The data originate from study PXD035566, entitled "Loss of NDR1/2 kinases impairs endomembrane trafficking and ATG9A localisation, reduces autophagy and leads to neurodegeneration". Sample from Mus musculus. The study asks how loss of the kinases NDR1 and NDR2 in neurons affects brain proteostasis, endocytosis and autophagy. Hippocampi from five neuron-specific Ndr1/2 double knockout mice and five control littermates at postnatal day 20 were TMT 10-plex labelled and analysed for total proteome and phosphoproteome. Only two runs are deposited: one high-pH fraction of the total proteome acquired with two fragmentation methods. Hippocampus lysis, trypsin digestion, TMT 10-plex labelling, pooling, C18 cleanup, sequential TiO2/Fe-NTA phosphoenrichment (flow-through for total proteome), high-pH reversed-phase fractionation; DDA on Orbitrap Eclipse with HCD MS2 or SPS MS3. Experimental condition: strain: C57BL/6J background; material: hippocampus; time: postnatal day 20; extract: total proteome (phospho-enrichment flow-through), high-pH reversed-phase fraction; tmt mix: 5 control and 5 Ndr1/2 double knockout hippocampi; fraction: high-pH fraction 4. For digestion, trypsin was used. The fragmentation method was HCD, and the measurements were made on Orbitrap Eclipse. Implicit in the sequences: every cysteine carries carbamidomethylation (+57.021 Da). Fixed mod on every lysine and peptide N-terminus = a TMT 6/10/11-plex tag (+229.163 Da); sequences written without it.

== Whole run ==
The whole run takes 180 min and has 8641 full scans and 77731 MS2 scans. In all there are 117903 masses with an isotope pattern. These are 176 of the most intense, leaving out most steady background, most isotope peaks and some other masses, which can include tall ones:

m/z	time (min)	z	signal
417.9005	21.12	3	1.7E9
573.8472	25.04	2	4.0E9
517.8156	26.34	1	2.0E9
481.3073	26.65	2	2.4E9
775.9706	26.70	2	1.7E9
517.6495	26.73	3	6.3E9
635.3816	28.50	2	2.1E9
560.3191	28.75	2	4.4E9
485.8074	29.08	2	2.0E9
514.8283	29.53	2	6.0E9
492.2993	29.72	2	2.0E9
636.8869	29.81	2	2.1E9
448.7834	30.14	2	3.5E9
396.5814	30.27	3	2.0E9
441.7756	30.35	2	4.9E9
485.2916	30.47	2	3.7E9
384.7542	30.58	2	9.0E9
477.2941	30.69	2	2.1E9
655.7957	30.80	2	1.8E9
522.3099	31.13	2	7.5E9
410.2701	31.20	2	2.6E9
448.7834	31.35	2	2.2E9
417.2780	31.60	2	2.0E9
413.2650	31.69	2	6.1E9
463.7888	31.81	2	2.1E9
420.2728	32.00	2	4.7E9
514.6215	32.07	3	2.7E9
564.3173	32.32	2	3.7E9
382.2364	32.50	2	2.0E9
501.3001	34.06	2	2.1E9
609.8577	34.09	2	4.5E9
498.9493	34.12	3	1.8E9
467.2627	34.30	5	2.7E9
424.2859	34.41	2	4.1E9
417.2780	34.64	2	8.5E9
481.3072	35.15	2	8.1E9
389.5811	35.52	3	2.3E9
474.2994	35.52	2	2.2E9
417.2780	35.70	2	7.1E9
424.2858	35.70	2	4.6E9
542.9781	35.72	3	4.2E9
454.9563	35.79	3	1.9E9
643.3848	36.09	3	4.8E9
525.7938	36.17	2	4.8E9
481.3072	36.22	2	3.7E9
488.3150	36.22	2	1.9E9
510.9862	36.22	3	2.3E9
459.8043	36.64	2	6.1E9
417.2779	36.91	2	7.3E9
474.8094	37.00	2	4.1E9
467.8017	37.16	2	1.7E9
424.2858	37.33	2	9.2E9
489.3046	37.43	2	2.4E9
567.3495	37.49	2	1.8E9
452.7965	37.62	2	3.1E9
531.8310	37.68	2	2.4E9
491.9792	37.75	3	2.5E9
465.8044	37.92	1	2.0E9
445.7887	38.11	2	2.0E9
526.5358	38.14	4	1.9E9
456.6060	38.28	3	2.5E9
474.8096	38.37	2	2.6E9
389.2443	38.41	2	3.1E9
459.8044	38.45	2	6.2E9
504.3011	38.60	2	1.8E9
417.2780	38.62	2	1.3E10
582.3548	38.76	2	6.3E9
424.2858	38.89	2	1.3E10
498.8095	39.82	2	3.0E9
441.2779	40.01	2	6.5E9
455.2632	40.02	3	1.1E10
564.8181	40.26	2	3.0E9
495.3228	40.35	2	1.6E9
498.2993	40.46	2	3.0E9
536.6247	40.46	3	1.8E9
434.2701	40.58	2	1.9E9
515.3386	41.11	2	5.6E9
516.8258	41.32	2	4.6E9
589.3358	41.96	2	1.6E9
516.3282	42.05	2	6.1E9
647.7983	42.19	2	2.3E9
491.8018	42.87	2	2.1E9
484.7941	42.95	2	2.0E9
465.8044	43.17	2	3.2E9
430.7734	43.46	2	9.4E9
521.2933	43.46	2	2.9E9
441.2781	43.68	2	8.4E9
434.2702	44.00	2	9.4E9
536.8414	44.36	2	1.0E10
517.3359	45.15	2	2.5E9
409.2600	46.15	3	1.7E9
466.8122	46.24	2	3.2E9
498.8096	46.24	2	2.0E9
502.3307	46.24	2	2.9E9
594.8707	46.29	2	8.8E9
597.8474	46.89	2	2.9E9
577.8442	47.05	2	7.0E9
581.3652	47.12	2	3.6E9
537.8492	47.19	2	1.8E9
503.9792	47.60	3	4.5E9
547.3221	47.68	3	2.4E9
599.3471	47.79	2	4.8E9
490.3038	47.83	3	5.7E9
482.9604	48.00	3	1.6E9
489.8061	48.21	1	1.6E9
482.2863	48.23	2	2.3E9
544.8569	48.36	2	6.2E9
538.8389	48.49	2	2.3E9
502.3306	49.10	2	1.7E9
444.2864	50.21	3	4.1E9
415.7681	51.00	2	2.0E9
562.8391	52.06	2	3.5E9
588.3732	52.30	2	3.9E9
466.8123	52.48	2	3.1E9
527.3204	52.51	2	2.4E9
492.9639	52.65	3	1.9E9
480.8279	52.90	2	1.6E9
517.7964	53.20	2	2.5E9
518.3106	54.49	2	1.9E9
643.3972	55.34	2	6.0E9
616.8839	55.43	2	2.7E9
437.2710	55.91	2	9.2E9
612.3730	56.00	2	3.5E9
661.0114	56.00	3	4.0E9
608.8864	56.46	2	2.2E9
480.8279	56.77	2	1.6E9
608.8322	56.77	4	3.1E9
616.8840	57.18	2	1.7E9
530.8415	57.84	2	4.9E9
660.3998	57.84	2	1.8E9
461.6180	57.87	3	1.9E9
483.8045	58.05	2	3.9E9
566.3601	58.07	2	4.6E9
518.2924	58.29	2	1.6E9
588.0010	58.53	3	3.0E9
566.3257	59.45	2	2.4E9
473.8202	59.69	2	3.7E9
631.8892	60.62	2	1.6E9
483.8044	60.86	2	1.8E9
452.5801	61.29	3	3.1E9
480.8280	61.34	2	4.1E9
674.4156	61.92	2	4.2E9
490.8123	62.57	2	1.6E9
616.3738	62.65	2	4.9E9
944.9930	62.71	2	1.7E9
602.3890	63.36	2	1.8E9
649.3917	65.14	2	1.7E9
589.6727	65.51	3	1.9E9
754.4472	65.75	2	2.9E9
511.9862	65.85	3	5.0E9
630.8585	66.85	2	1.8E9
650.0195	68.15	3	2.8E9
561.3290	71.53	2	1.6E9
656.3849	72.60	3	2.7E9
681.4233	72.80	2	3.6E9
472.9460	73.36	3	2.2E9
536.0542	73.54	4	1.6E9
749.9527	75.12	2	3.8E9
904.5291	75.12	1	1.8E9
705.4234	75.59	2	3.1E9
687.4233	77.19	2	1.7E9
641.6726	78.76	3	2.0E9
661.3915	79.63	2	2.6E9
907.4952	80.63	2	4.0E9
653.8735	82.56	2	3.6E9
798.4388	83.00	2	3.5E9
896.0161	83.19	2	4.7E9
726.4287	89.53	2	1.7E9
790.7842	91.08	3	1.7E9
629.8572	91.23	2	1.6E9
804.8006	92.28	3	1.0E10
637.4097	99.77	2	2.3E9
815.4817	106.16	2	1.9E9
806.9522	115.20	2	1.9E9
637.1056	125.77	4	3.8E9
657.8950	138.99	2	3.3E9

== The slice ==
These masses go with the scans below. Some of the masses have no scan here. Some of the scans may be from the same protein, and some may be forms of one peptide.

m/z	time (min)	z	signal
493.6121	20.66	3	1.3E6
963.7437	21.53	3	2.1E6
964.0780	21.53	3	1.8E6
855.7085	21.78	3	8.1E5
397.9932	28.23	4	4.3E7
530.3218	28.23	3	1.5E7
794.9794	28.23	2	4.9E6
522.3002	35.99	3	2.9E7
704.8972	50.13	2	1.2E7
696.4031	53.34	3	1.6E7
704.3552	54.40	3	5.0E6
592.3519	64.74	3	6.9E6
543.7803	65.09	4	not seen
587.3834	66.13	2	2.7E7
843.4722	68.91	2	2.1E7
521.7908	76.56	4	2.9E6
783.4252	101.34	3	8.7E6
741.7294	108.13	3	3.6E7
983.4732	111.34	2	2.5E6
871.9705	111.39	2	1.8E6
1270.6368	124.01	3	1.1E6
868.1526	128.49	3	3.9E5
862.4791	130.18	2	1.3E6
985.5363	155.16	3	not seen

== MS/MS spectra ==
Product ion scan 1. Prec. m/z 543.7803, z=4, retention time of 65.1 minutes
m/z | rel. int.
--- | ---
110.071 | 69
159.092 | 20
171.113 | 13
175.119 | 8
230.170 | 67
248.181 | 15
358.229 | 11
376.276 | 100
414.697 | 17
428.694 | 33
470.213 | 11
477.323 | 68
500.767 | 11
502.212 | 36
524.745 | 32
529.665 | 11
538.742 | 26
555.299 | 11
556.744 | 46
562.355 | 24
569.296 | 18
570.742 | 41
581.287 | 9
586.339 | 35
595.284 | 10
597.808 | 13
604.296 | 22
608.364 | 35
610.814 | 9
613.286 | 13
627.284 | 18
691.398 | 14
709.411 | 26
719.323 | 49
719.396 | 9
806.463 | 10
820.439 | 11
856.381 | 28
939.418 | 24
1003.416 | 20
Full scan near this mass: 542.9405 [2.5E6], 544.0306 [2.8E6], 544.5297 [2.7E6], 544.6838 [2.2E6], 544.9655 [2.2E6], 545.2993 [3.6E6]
Assigned peaks: 376.276 is y1 +K | 477.323 is y2 +T | 608.364 is y3 +M | 709.411 is y4 +T | 806.463 is y5 +P | 604.296 is b3 +CVD | 719.323 is b4 +D | 856.381 is b5 +H | 428.694 is b5²⁺ | 1003.416 is b6 +M[+15.9949] | 502.212 is b6²⁺ | 570.742 is b7²⁺ +H | 627.284 is b8²⁺ +L | 691.398 is y4-H2O | 939.418 is b6-CH4SO | 110.071 is immonium H | 230.170 is intact tag
Sequences that fit:
1. CVDDHM[+15.9949]HLIPTMTK 99%

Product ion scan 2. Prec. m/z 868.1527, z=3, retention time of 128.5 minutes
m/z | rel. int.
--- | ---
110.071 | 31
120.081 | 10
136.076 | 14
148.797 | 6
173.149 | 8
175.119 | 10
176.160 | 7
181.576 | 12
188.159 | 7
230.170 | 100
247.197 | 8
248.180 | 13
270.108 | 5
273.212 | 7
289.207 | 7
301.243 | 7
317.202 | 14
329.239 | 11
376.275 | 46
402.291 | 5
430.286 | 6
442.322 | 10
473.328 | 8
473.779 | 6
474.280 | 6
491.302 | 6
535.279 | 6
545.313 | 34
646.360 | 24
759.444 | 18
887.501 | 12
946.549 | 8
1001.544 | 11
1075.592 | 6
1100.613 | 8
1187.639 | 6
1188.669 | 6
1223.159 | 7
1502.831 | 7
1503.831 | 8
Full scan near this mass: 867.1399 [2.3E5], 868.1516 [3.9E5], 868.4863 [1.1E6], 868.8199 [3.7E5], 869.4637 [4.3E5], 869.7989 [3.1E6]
Assigned peaks: 376.275 is y1 +K | 491.302 is y2 +D | 946.549 is y6 | 473.779 is y6²⁺ | 1075.592 is y7 +E | 1188.669 is y8 +L | 1502.831 is y11 +SVQ | 317.202 is b1 +S | 430.286 is b2 +L | 545.313 is b3 +D | 646.360 is b4 +T | 759.444 is b5 +L | 887.501 is b6 +Q | 1001.544 is b7 +N | 1100.613 is b8 +V | 1187.639 is b9 +S | 474.280 is y2-NH3 | 289.207 is a1 | 402.291 is a2 | 230.170 is intact tag | 1503.831 is y11+i
Sequences that fit:
1. SLDTLQNVSVQLEGLERDK 99%

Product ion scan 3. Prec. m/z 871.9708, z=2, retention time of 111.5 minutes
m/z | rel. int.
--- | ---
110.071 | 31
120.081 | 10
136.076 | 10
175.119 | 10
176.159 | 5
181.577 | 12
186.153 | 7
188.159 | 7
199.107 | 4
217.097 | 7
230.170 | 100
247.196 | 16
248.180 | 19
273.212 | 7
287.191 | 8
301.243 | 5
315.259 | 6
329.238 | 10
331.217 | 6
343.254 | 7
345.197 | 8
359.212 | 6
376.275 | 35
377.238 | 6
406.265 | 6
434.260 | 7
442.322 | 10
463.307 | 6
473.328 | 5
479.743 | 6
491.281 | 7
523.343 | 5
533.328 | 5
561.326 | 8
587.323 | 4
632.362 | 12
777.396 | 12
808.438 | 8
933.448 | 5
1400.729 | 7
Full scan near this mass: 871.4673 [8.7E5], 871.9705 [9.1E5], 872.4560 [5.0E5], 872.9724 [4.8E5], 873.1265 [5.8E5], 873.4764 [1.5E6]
Assigned peaks: 376.275 is y1 +K | 523.343 is y2 +F | 287.191 is b1 +G | 434.260 is b2 +F | 533.328 is b3 +V | 777.396 is b5 +ED | 406.265 is a2 | 120.081 is immonium F | 230.170 is intact tag
Sequences that fit:
1. GFVEDLNESFK 99%

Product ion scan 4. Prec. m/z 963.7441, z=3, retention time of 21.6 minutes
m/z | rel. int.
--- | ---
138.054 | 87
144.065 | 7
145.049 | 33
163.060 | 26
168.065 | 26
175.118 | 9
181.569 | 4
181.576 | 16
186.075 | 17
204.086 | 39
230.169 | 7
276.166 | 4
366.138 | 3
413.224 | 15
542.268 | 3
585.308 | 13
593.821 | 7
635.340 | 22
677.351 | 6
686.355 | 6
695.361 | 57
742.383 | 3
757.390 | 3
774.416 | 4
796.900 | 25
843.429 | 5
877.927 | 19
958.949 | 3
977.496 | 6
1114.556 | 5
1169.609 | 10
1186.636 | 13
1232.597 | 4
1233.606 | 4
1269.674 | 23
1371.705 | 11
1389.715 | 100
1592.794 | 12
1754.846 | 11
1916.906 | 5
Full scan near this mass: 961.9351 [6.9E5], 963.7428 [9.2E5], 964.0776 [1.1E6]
Assigned peaks: 175.118 is y1 +R | 276.166 is y2 +T | 413.224 is y3 +H | 542.268 is y4 +E | 742.383 is y6 +SL | 843.429 is y7 +T | 774.416 is b5 | 757.390 is b5-NH3 | 138.054 is oxonium HexNAc fragment | 144.065 is oxonium HexNAc fragment | 168.065 is oxonium HexNAc-2H2O | 186.075 is oxonium HexNAc-H2O | 204.086 is oxonium HexNAc | 366.138 is oxonium HexHexNAc | 593.821 is Y0²⁺ | 695.361 is Y1²⁺ | 796.900 is Y2²⁺ | 877.927 is Y3²⁺ | 958.949 is Y4²⁺ | 1186.636 is Y0 | 1389.715 is Y1 | 1592.794 is Y2 | 1754.846 is Y3 | 1916.906 is Y4 | 230.169 is intact tag
Sequences that fit:
1. N[+1702.5813]TSLEHTR 90%

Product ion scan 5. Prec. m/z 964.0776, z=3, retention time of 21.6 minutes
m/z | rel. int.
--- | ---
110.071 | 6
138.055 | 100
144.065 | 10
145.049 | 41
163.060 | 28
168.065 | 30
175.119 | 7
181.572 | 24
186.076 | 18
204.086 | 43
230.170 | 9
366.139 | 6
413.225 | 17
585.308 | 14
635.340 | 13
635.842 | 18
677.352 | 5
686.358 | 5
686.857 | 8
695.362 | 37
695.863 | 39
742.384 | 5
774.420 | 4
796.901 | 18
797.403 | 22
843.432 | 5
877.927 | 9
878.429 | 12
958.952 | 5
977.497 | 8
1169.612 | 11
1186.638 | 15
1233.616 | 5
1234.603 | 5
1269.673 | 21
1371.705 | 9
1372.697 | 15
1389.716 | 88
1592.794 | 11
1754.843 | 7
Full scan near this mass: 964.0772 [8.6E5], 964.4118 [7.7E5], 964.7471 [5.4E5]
Assigned peaks: 175.119 is y1 +R | 413.225 is y3 +HT | 742.384 is y6 +SLE | 843.432 is y7 +T | 774.420 is b5 | 138.055 is oxonium HexNAc fragment | 144.065 is oxonium HexNAc fragment | 168.065 is oxonium HexNAc-2H2O | 186.076 is oxonium HexNAc-H2O | 204.086 is oxonium HexNAc | 366.139 is oxonium HexHexNAc | 695.362 is Y1²⁺ | 796.901 is Y2²⁺ | 877.927 is Y3²⁺ | 958.952 is Y4²⁺ | 1186.638 is Y0 | 1389.716 is Y1 | 1592.794 is Y2 | 1754.843 is Y3 | 110.071 is immonium H | 230.170 is intact tag | 695.863 is Y1²⁺+i | 797.403 is Y2²⁺+i | 878.429 is Y3²⁺+i
Sequences that fit:
1. N[+1702.5813]TSLEHTR via the M+1 peak 90%

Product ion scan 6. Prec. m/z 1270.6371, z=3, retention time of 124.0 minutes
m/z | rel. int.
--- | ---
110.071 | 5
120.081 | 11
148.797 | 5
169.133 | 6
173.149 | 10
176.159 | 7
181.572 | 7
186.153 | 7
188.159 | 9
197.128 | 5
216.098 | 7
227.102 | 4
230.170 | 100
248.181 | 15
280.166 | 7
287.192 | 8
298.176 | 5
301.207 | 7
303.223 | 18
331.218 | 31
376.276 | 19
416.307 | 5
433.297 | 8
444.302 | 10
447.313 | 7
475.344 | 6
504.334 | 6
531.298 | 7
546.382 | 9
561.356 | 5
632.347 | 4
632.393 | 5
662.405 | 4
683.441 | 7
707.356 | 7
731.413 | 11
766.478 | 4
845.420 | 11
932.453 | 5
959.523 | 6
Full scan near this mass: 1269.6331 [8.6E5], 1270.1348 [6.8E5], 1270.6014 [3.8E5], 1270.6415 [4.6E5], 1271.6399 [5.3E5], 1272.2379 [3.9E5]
Assigned peaks: no assignments
Sequences that fit: not identified

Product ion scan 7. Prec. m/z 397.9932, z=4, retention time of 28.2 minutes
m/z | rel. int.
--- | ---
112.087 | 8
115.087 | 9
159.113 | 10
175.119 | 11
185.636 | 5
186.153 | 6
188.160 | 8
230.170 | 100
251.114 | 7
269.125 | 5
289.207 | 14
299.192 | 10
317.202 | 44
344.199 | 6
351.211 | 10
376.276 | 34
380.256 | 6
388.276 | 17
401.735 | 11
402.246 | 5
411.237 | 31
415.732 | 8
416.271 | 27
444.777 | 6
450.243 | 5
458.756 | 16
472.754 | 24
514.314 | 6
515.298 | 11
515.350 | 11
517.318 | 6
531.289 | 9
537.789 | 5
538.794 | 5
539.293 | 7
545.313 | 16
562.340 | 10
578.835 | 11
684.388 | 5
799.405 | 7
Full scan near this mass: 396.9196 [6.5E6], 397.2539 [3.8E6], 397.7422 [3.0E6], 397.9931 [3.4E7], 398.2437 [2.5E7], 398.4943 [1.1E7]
Assigned peaks: 376.276 is y1 +K | 380.256 is y4²⁺ +NIR | 444.777 is y5²⁺ +E | 317.202 is b1 +S | 416.271 is b2 +V | 545.313 is b3 +E | 351.211 is b4²⁺ +R | 415.732 is b5²⁺ +E | 472.754 is b6²⁺ +N | 515.350 is y2-NH3 | 514.314 is y6-NH3²⁺ | 578.835 is y7-NH3²⁺ | 684.388 is b4-NH3 | 289.207 is a1 | 388.276 is a2 | 517.318 is a3 | 112.087 is immonium R-NH3 | 230.170 is intact tag
Sequences that fit:
1. SVERENIRK 99%

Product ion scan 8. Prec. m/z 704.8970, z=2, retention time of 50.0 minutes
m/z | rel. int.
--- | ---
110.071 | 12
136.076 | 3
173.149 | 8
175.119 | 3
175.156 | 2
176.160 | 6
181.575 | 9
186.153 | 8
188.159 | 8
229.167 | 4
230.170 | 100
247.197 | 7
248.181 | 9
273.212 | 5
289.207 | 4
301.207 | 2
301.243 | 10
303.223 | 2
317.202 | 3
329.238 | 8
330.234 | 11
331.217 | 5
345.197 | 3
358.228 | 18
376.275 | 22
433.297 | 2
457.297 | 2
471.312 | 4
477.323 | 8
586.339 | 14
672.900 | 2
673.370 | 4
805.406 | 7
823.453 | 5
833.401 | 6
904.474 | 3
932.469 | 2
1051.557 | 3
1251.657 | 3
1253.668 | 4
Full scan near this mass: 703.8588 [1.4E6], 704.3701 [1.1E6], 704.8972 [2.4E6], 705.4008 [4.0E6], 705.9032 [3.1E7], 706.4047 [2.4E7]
Assigned peaks: 376.275 is y1 +K | 477.323 is y2 +T | 823.453 is y5 +SCV | 1051.557 is y7 +LD | 358.228 is b1 +Q | 471.312 is b2 +L | 586.339 is b3 +D | 673.370 is b4 +S | 833.401 is b5 +C | 932.469 is b6 +V | 330.234 is a1 | 805.406 is a5 | 904.474 is a6 | 230.170 is intact tag
Sequences that fit:
1. QLDSCVTK 99%

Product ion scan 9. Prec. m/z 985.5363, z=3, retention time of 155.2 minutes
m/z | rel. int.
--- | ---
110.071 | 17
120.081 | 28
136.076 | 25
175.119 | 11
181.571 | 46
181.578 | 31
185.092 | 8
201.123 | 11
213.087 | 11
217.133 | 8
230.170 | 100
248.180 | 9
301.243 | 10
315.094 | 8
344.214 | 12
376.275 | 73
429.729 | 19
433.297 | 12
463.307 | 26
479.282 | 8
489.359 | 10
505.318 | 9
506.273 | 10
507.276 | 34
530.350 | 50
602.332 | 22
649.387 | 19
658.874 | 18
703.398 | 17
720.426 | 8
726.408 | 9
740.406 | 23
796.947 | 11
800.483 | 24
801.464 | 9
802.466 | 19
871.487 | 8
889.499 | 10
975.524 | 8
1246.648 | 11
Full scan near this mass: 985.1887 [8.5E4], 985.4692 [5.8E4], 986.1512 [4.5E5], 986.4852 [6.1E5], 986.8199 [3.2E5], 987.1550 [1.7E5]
Assigned peaks: 376.275 is y1 +K | 433.297 is y2 +G | 530.350 is y3 +P | 429.729 is b5²⁺ | 602.332 is b8²⁺ +VVF | 658.874 is b9²⁺ +L | 740.406 is b10²⁺ +Y | 796.947 is b11²⁺ +L | 301.243 is a1 | 120.081 is immonium F | 136.076 is immonium Y | 230.170 is intact tag
Sequences that fit:
1. VEREDVVFLYLIEM[+15.9949]DSQLPGK 90%

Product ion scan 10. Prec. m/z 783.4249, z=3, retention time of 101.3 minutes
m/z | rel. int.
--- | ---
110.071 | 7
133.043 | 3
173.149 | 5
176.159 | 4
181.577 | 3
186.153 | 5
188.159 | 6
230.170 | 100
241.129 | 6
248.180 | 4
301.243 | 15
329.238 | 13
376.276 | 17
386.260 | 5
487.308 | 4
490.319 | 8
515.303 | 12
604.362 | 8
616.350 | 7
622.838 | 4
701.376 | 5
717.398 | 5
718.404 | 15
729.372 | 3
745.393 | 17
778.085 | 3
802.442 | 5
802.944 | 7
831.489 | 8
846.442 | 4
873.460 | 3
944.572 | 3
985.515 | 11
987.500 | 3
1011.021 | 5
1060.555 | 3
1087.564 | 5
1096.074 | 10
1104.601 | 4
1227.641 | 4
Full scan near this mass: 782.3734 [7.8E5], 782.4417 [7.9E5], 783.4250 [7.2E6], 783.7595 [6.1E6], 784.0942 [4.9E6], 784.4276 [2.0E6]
Assigned peaks: 376.276 is y1 +K | 490.319 is y2 +N | 604.362 is y3 +N | 718.404 is y4 +N | 831.489 is y5 +L | 944.572 is y6 +L | 1104.601 is y7 +C | 802.442 is y11²⁺ | 329.238 is b1 +V | 386.260 is b2 +G | 515.303 is b3 +E | 616.350 is b4 +T | 745.393 is b5 +E | 846.442 is b6 +T | 622.838 is b9²⁺ +RLE | 701.376 is y4-NH3 | 985.515 is b7-NH3 | 1227.641 is b9-NH3 | 301.243 is a1 | 487.308 is a3 | 717.398 is a5 | 133.043 is immonium C(cam) | 230.170 is intact tag | 802.944 is y11²⁺+i
Sequences that fit:
1. VGETETRLECLLNNNK 99%

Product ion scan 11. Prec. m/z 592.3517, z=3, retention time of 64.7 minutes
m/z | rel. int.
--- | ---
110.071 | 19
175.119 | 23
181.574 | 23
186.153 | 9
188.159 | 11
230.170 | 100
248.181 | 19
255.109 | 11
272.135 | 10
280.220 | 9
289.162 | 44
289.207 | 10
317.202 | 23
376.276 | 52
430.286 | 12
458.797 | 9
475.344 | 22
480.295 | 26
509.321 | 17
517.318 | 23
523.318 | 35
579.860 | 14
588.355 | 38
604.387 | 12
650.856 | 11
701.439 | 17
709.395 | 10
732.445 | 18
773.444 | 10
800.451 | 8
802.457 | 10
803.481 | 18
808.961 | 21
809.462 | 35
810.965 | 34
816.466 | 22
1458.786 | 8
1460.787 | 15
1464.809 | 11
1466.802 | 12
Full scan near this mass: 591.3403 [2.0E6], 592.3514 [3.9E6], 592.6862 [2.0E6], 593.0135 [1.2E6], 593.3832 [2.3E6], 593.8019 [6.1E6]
Assigned peaks: 376.276 is y1 +K | 475.344 is y2 +V | 604.387 is y3 +E | 732.445 is y5 +GA | 803.481 is y6 +A | 480.295 is y7²⁺ +R | 317.202 is b1 +S | 430.286 is b2 +L | 517.318 is b3 +S | 588.355 is b4 +A | 701.439 is b5 +I | 816.466 is b6 +D | 650.856 is b11²⁺ | 289.207 is a1 | 230.170 is intact tag
Sequences that fit:
1. SLSAIDRAGAEVK 99%

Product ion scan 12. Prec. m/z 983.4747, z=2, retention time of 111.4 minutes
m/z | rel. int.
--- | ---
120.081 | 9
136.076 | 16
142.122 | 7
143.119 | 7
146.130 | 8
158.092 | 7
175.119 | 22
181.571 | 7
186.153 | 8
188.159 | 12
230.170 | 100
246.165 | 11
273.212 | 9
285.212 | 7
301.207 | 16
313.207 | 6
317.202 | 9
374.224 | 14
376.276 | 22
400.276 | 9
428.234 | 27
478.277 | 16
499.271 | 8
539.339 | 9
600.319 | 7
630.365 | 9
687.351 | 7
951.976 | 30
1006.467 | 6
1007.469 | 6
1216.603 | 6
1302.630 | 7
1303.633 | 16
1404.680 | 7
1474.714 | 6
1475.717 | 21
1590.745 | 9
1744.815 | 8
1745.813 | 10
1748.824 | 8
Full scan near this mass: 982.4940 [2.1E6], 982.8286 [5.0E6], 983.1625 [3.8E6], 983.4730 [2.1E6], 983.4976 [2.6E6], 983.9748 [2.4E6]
Assigned peaks: 175.119 is y1 +R | 478.277 is y4 +FGV | 1302.630 is y12 | 1474.714 is y14 +AT | 158.092 is y1-NH3 | 428.234 is b2-CH4SO | 499.271 is b3-CH4SO | 600.319 is b4-CH4SO | 687.351 is b5-CH4SO | 120.081 is immonium F | 136.076 is immonium Y | 230.170 is intact tag
Sequences that fit:
1. M[+15.9949]DATSYSSIASEFGVR 90%

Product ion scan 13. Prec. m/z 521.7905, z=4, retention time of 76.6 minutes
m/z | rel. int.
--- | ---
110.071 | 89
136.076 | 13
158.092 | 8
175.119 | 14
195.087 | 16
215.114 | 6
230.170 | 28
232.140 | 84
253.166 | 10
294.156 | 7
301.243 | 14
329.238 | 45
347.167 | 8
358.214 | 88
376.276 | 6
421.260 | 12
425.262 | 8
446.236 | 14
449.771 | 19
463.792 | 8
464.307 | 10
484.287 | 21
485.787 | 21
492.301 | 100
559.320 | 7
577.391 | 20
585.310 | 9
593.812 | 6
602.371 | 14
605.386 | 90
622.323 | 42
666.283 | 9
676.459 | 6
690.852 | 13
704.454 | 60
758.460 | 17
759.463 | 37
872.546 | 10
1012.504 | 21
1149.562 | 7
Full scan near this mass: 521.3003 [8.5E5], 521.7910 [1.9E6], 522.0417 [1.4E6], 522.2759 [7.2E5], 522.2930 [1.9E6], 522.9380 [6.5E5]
Assigned peaks: 175.119 is y1 +R | 232.140 is y2 +G | 347.167 is y3 +D | 446.236 is y4 +V | 358.214 is y6²⁺ +LR | 593.812 is y10²⁺ | 622.323 is y11²⁺ +G | 690.852 is y12²⁺ +H | 329.238 is b1 +V | 492.301 is b2 +Y | 605.386 is b3 +I | 704.454 is b4 +V | 421.260 is b5²⁺ +H | 449.771 is b6²⁺ +G | 158.092 is y1-NH3 | 215.114 is y2-NH3 | 585.310 is y5-NH3 | 301.243 is a1 | 464.307 is a2 | 577.391 is a3 | 676.459 is a4 | 195.087 is HG internal | 294.156 is VHG internal | 484.287 is DLRV internal | 110.071 is immonium H | 136.076 is immonium Y | 230.170 is intact tag
Sequences that fit:
1. VYIVHGVQEDLRVDGR 99%

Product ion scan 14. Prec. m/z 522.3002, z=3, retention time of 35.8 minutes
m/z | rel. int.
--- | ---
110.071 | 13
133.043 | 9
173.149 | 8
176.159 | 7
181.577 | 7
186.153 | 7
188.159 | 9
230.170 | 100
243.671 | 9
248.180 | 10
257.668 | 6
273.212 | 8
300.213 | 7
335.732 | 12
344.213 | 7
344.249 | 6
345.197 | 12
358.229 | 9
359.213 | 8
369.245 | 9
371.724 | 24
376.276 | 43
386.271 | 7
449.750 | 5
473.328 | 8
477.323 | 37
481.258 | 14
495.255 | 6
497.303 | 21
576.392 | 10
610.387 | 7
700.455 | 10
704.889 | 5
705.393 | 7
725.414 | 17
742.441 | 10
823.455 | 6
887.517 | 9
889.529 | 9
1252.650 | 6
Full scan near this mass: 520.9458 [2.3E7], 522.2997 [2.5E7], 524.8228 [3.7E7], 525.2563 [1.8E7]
Relative to scan 8, the neutral mass is about 156.10 Da heavier. Recurring here: scan 8's y1, y2 and y5. Shifted by that mass: that scan's b3 to 742.441 (b4 here).
Assigned peaks: 376.276 is y1 +K | 477.323 is y2 +T | 576.392 is y3 +V | 823.455 is y5 +SC | 386.271 is b1 +R | 257.668 is b2²⁺ +Q | 742.441 is b4 +LD | 371.724 is b4²⁺ | 495.255 is b6²⁺ +SC | 497.303 is b2-NH3 | 610.387 is b3-NH3 | 725.414 is b4-NH3 | 133.043 is immonium C(cam) | 230.170 is intact tag
Sequences that fit:
1. RQLDSCVTK 99%

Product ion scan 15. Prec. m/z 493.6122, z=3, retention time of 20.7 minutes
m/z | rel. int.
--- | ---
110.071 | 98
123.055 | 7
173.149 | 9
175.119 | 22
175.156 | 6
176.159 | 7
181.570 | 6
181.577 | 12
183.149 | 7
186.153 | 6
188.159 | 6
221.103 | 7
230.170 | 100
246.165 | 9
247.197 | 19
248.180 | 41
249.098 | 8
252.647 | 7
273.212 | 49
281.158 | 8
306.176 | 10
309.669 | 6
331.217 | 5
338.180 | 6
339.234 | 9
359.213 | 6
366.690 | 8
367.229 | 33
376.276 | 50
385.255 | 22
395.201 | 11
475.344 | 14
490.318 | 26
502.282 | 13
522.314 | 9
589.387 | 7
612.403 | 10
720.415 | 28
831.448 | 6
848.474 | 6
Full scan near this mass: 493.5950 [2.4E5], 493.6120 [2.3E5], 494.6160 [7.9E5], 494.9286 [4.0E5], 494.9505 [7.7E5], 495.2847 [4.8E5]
Assigned peaks: 376.276 is y1 +K | 490.318 is y2 +N | 589.387 is y3 +V | 367.229 is b1 +H | 252.647 is b2²⁺ +H | 281.158 is b3²⁺ +G | 309.669 is b4²⁺ +G | 338.180 is b5²⁺ +G | 366.690 is b6²⁺ +G | 395.201 is b7²⁺ +G | 339.234 is a1 | 110.071 is immonium H | 230.170 is intact tag
Sequences that fit:
1. HHGGGGGTVNK 99%

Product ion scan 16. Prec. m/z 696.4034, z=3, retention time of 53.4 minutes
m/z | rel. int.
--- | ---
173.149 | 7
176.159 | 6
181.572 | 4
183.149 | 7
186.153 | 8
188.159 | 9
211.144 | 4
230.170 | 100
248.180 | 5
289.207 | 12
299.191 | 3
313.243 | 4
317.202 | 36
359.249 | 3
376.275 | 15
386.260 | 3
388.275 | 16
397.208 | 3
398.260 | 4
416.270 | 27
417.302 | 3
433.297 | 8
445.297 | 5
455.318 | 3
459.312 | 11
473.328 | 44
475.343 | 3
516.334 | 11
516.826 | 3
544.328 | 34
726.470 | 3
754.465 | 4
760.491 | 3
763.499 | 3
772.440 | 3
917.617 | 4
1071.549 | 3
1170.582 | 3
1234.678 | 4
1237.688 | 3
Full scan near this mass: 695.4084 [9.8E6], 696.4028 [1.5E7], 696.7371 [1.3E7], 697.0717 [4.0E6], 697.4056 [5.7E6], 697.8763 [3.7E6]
Assigned peaks: 376.275 is y1 +K | 473.328 is y2 +P | 917.617 is y4 +SK | 459.312 is y4²⁺ | 516.826 is y5²⁺ +D | 772.440 is y10²⁺ | 317.202 is b1 +S | 416.270 is b2 +V | 544.328 is b3 +Q | 754.465 is b5 +PL | 1170.582 is b9 | 359.249 is y1-NH3 | 455.318 is y2-H2O | 398.260 is b2-H2O | 289.207 is a1 | 388.275 is a2 | 516.334 is a3 | 726.470 is a5 | 183.149 is PL-CO internal | 211.144 is PL internal | 397.208 is PLAD internal | 417.302 is SK-CO internal | 445.297 is SK internal | 230.170 is intact tag
Sequences that fit:
1. SVQPLADDDSKPK 99%

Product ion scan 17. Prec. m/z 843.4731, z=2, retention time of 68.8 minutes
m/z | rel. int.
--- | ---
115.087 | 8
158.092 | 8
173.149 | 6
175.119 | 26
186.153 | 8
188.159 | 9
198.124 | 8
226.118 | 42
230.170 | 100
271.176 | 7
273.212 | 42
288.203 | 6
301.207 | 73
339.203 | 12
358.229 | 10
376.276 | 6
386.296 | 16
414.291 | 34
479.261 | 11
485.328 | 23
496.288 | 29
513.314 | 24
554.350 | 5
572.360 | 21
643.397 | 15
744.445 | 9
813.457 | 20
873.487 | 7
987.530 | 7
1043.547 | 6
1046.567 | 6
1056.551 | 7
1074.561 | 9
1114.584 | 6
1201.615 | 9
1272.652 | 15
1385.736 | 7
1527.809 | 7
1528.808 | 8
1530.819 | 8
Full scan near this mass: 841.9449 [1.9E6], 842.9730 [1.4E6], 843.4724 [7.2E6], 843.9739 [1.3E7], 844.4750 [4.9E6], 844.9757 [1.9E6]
Assigned peaks: 175.119 is y1 +R | 288.203 is y2 +I | 513.314 is y4 +PQ | 813.457 is y8 | 1043.547 is y10 +TE | 1114.584 is y11 +A | 1201.615 is y12 +S | 1272.652 is y13 +A | 1385.736 is y14 +I | 301.207 is b1 +A | 414.291 is b2 +I | 485.328 is b3 +A | 572.360 is b4 +S | 643.397 is b5 +A | 744.445 is b6 +T | 873.487 is b7 +E | 987.530 is b9 +GG | 1074.561 is b10 +S | 158.092 is y1-NH3 | 271.176 is y2-NH3 | 496.288 is y4-NH3 | 554.350 is b4-H2O | 1056.551 is b10-H2O | 273.212 is a1 | 386.296 is a2 | 1046.567 is a10 | 198.124 is PQ-CO internal | 226.118 is PQ internal | 339.203 is PQI internal | 230.170 is intact tag
Sequences that fit:
1. AIASATEGGSVPQIR 99%

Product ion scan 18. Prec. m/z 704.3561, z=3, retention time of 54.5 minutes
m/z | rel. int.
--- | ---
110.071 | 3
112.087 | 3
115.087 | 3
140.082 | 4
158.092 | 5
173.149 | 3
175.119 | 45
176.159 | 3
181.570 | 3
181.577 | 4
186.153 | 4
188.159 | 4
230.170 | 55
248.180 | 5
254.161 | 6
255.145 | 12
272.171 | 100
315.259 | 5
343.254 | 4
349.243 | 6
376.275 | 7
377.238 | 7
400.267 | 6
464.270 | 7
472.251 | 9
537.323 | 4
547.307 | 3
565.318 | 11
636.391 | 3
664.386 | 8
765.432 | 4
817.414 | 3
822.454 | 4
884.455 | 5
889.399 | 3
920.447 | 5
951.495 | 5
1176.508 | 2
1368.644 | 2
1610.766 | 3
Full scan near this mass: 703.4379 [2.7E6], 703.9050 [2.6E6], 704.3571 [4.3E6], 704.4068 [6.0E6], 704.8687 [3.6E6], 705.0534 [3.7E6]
Assigned peaks: 175.119 is y1 +R | 272.171 is y2 +P | 377.238 is b1 +F | 464.270 is b2 +S | 565.318 is b3 +T | 664.386 is b4 +V | 765.432 is b5 +T | 822.454 is b6 +G | 951.495 is b7 +E | 1368.644 is b12 | 920.447 is b16²⁺ | 158.092 is y1-NH3 | 254.161 is y2-H2O | 255.145 is y2-NH3 | 547.307 is b3-H2O | 349.243 is a1 | 537.323 is a3 | 636.391 is a4 | 472.251 is DTVR internal | 112.087 is immonium R-NH3 | 230.170 is intact tag
Sequences that fit:
1. FSTVTGESGSADTVRDPR 99%

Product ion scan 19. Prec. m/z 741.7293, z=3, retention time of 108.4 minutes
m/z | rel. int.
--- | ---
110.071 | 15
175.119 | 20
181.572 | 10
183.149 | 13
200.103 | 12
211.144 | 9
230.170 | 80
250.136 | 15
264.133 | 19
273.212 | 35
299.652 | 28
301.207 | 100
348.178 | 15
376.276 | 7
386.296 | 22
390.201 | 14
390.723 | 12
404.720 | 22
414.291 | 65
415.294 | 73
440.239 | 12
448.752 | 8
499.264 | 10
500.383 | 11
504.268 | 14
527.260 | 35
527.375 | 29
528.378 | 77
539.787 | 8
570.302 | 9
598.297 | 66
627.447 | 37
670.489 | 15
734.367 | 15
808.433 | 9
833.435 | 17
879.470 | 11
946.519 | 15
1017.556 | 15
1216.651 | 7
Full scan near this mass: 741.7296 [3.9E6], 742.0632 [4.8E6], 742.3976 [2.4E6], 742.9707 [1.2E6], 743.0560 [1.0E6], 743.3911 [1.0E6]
Assigned peaks: 175.119 is y1 +R | 734.367 is y6 | 833.435 is y7 +V | 946.519 is y8 +L | 1017.556 is y9 +A | 1216.651 is y11 +AQ | 390.201 is b1 +C | 527.260 is b2 +H | 264.133 is b2²⁺ | 598.297 is b3 +A | 299.652 is b3²⁺ | 348.178 is b4²⁺ +P | 808.433 is b5 +L | 404.720 is b5²⁺ | 879.470 is b6 +A | 440.239 is b6²⁺ | 504.268 is b7²⁺ +Q | 539.787 is b8²⁺ +A | 499.264 is a2 | 570.302 is a3 | 110.071 is immonium H | 230.170 is intact tag
Sequences that fit:
1. CHAPLAQAQALVTSELER 99%

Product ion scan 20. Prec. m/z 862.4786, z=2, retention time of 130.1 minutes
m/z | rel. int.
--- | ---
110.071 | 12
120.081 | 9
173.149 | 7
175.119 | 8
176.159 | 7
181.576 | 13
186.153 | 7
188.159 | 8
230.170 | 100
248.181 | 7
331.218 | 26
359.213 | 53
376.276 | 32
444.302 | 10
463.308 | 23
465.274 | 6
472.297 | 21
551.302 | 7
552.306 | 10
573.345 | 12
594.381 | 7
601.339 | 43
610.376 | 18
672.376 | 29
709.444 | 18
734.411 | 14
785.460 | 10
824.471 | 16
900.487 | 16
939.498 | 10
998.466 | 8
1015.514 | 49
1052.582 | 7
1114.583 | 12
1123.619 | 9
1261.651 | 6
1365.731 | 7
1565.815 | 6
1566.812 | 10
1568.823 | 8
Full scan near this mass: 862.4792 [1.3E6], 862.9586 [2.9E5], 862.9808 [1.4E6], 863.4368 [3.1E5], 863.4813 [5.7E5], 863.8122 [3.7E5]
Assigned peaks: 376.276 is y1 +K | 463.308 is y2 +S | 610.376 is y3 +F | 709.444 is y4 +V | 824.471 is y5 +D | 939.498 is y6 +D | 1052.582 is y7 +L | 1123.619 is y8 +A | 359.213 is b1 +E | 472.297 is b2 +L | 601.339 is b3 +E | 672.376 is b4 +A | 785.460 is b5 +L | 900.487 is b6 +D | 1015.514 is b7 +D | 1114.583 is b8 +V | 1261.651 is b9 +F | 331.218 is a1 | 444.302 is a2 | 573.345 is a3 | 120.081 is immonium F | 230.170 is intact tag
Sequences that fit:
1. ELEALDDVFSK 99%

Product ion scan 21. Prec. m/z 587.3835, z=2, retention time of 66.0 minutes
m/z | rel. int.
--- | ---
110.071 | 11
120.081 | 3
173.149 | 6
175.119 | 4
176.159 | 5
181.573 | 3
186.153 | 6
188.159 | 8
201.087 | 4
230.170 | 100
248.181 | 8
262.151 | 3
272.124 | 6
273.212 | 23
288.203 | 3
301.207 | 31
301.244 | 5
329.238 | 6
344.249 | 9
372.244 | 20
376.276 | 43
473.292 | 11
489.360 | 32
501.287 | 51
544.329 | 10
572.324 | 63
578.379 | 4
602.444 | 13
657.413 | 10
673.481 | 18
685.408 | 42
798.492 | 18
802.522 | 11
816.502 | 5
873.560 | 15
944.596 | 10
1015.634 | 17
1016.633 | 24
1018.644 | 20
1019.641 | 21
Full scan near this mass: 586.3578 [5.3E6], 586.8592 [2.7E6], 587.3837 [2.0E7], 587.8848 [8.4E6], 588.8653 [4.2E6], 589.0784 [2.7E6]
Assigned peaks: 376.276 is y1 +K | 489.360 is y2 +L | 602.444 is y3 +I | 673.481 is y4 +A | 802.522 is y5 +E | 873.560 is y6 +A | 301.207 is b1 +A | 372.244 is b2 +A | 501.287 is b3 +E | 572.324 is b4 +A | 685.408 is b5 +I | 798.492 is b6 +L | 273.212 is a1 | 344.249 is a2 | 473.292 is a3 | 544.329 is a4 | 657.413 is a5 | 578.379 is prec-H2O²⁺ | 201.087 is AE internal | 272.124 is AEA internal | 230.170 is intact tag
Sequences that fit:
1. AAEAILK 95%

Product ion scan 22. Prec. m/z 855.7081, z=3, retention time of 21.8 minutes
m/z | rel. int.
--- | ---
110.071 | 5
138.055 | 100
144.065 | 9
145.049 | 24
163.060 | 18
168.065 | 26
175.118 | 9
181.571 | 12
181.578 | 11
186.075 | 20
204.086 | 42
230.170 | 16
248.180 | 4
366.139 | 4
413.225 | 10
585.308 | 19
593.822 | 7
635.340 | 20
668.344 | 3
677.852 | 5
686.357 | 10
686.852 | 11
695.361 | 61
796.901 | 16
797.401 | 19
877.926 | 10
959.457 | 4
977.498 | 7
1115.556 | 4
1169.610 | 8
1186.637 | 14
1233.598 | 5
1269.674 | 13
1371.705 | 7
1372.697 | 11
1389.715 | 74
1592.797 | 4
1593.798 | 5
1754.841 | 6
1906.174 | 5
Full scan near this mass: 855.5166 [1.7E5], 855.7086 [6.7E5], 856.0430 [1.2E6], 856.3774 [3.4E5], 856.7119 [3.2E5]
Assigned peaks: 175.118 is y1 +R | 413.225 is y3 +HT | 138.055 is oxonium HexNAc fragment | 144.065 is oxonium HexNAc fragment | 168.065 is oxonium HexNAc-2H2O | 186.075 is oxonium HexNAc-H2O | 204.086 is oxonium HexNAc | 366.139 is oxonium HexHexNAc | 593.822 is Y0²⁺ | 695.361 is Y1²⁺ | 796.901 is Y2²⁺ | 877.926 is Y3²⁺ | 1186.637 is Y0 | 1389.715 is Y1 | 1592.797 is Y2 | 1754.841 is Y3 | 110.071 is immonium H | 230.170 is intact tag | 797.401 is Y2²⁺+i | 1593.798 is Y2+i
Sequences that fit:
1. N[+1378.4757]TSLEHTR 90%

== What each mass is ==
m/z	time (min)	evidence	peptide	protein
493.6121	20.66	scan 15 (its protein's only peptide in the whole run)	HHGGGGGTVNK	Ptpn14 (rests on one peptide)
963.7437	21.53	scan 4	N[+1702.5813]TSLEHTR	Tmx3
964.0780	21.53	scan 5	N[+1702.5813]TSLEHTR via the M+1 peak	Tmx3
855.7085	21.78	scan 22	N[+1378.4757]TSLEHTR	Tmx3
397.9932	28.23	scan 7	SVERENIRK	Fam136a
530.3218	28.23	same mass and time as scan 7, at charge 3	SVERENIRK	Fam136a
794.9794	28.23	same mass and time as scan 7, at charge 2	SVERENIRK	Fam136a
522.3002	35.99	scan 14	RQLDSCVTK	Fam136a
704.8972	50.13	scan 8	QLDSCVTK	Fam136a
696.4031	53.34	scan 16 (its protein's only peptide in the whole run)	SVQPLADDDSKPK	Pde1b (rests on one peptide)
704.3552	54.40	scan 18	FSTVTGESGSADTVRDPR	Cat
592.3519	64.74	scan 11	SLSAIDRAGAEVK	Aifm1
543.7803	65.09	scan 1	CVDDHM[+15.9949]HLIPTMTK	Fam136a
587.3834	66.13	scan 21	AAEAILK	Ankfy1 (or a close relative)
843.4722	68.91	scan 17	AIASATEGGSVPQIR	Aifm1
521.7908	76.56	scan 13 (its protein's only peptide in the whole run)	VYIVHGVQEDLRVDGR	Exosc7 (rests on one peptide)
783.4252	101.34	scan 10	VGETETRLECLLNNNK	Dcaf7
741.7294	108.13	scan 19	CHAPLAQAQALVTSELER	Fam136a
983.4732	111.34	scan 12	M[+15.9949]DATSYSSIASEFGVR	Tmx3
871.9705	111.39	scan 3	GFVEDLNESFK	Tmx3
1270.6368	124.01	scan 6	unknown	-
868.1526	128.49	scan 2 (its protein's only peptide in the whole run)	SLDTLQNVSVQLEGLERDK	Ccdc88c (rests on one peptide)
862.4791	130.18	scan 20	ELEALDDVFSK	Nenf
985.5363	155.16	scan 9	VEREDVVFLYLIEM[+15.9949]DSQLPGK	Ankfy1

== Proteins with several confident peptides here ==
- Scans 1, 7, 8, 14 and 19: 5 peptides of Protein FAM136A (Fam136a, Q9CR98). These scans cover residues 19-27, 57-74 and 105-127 of its 138 residues.
- Scans 3, 4, 5, 12 and 22: 3 peptides of Protein disulfide-isomerase TMX3 (Tmx3, Q8BXZ1). These scans cover residues 29-39, 85-100 and 261-268 of its 456 residues.
- Scans 9 and 21: 2 peptides of Rabankyrin-5 (Ankfy1, Q810B6). These scans cover residues 228-248 and 852-858 of its 1169 residues. 1 of the peptides could also come from a close relative.
- Scans 11 and 17: 2 peptides of Apoptosis-inducing factor 1, mitochondrial (Aifm1, Q9Z0X1). These scans cover residues 112-126 and 265-277 of its 612 residues.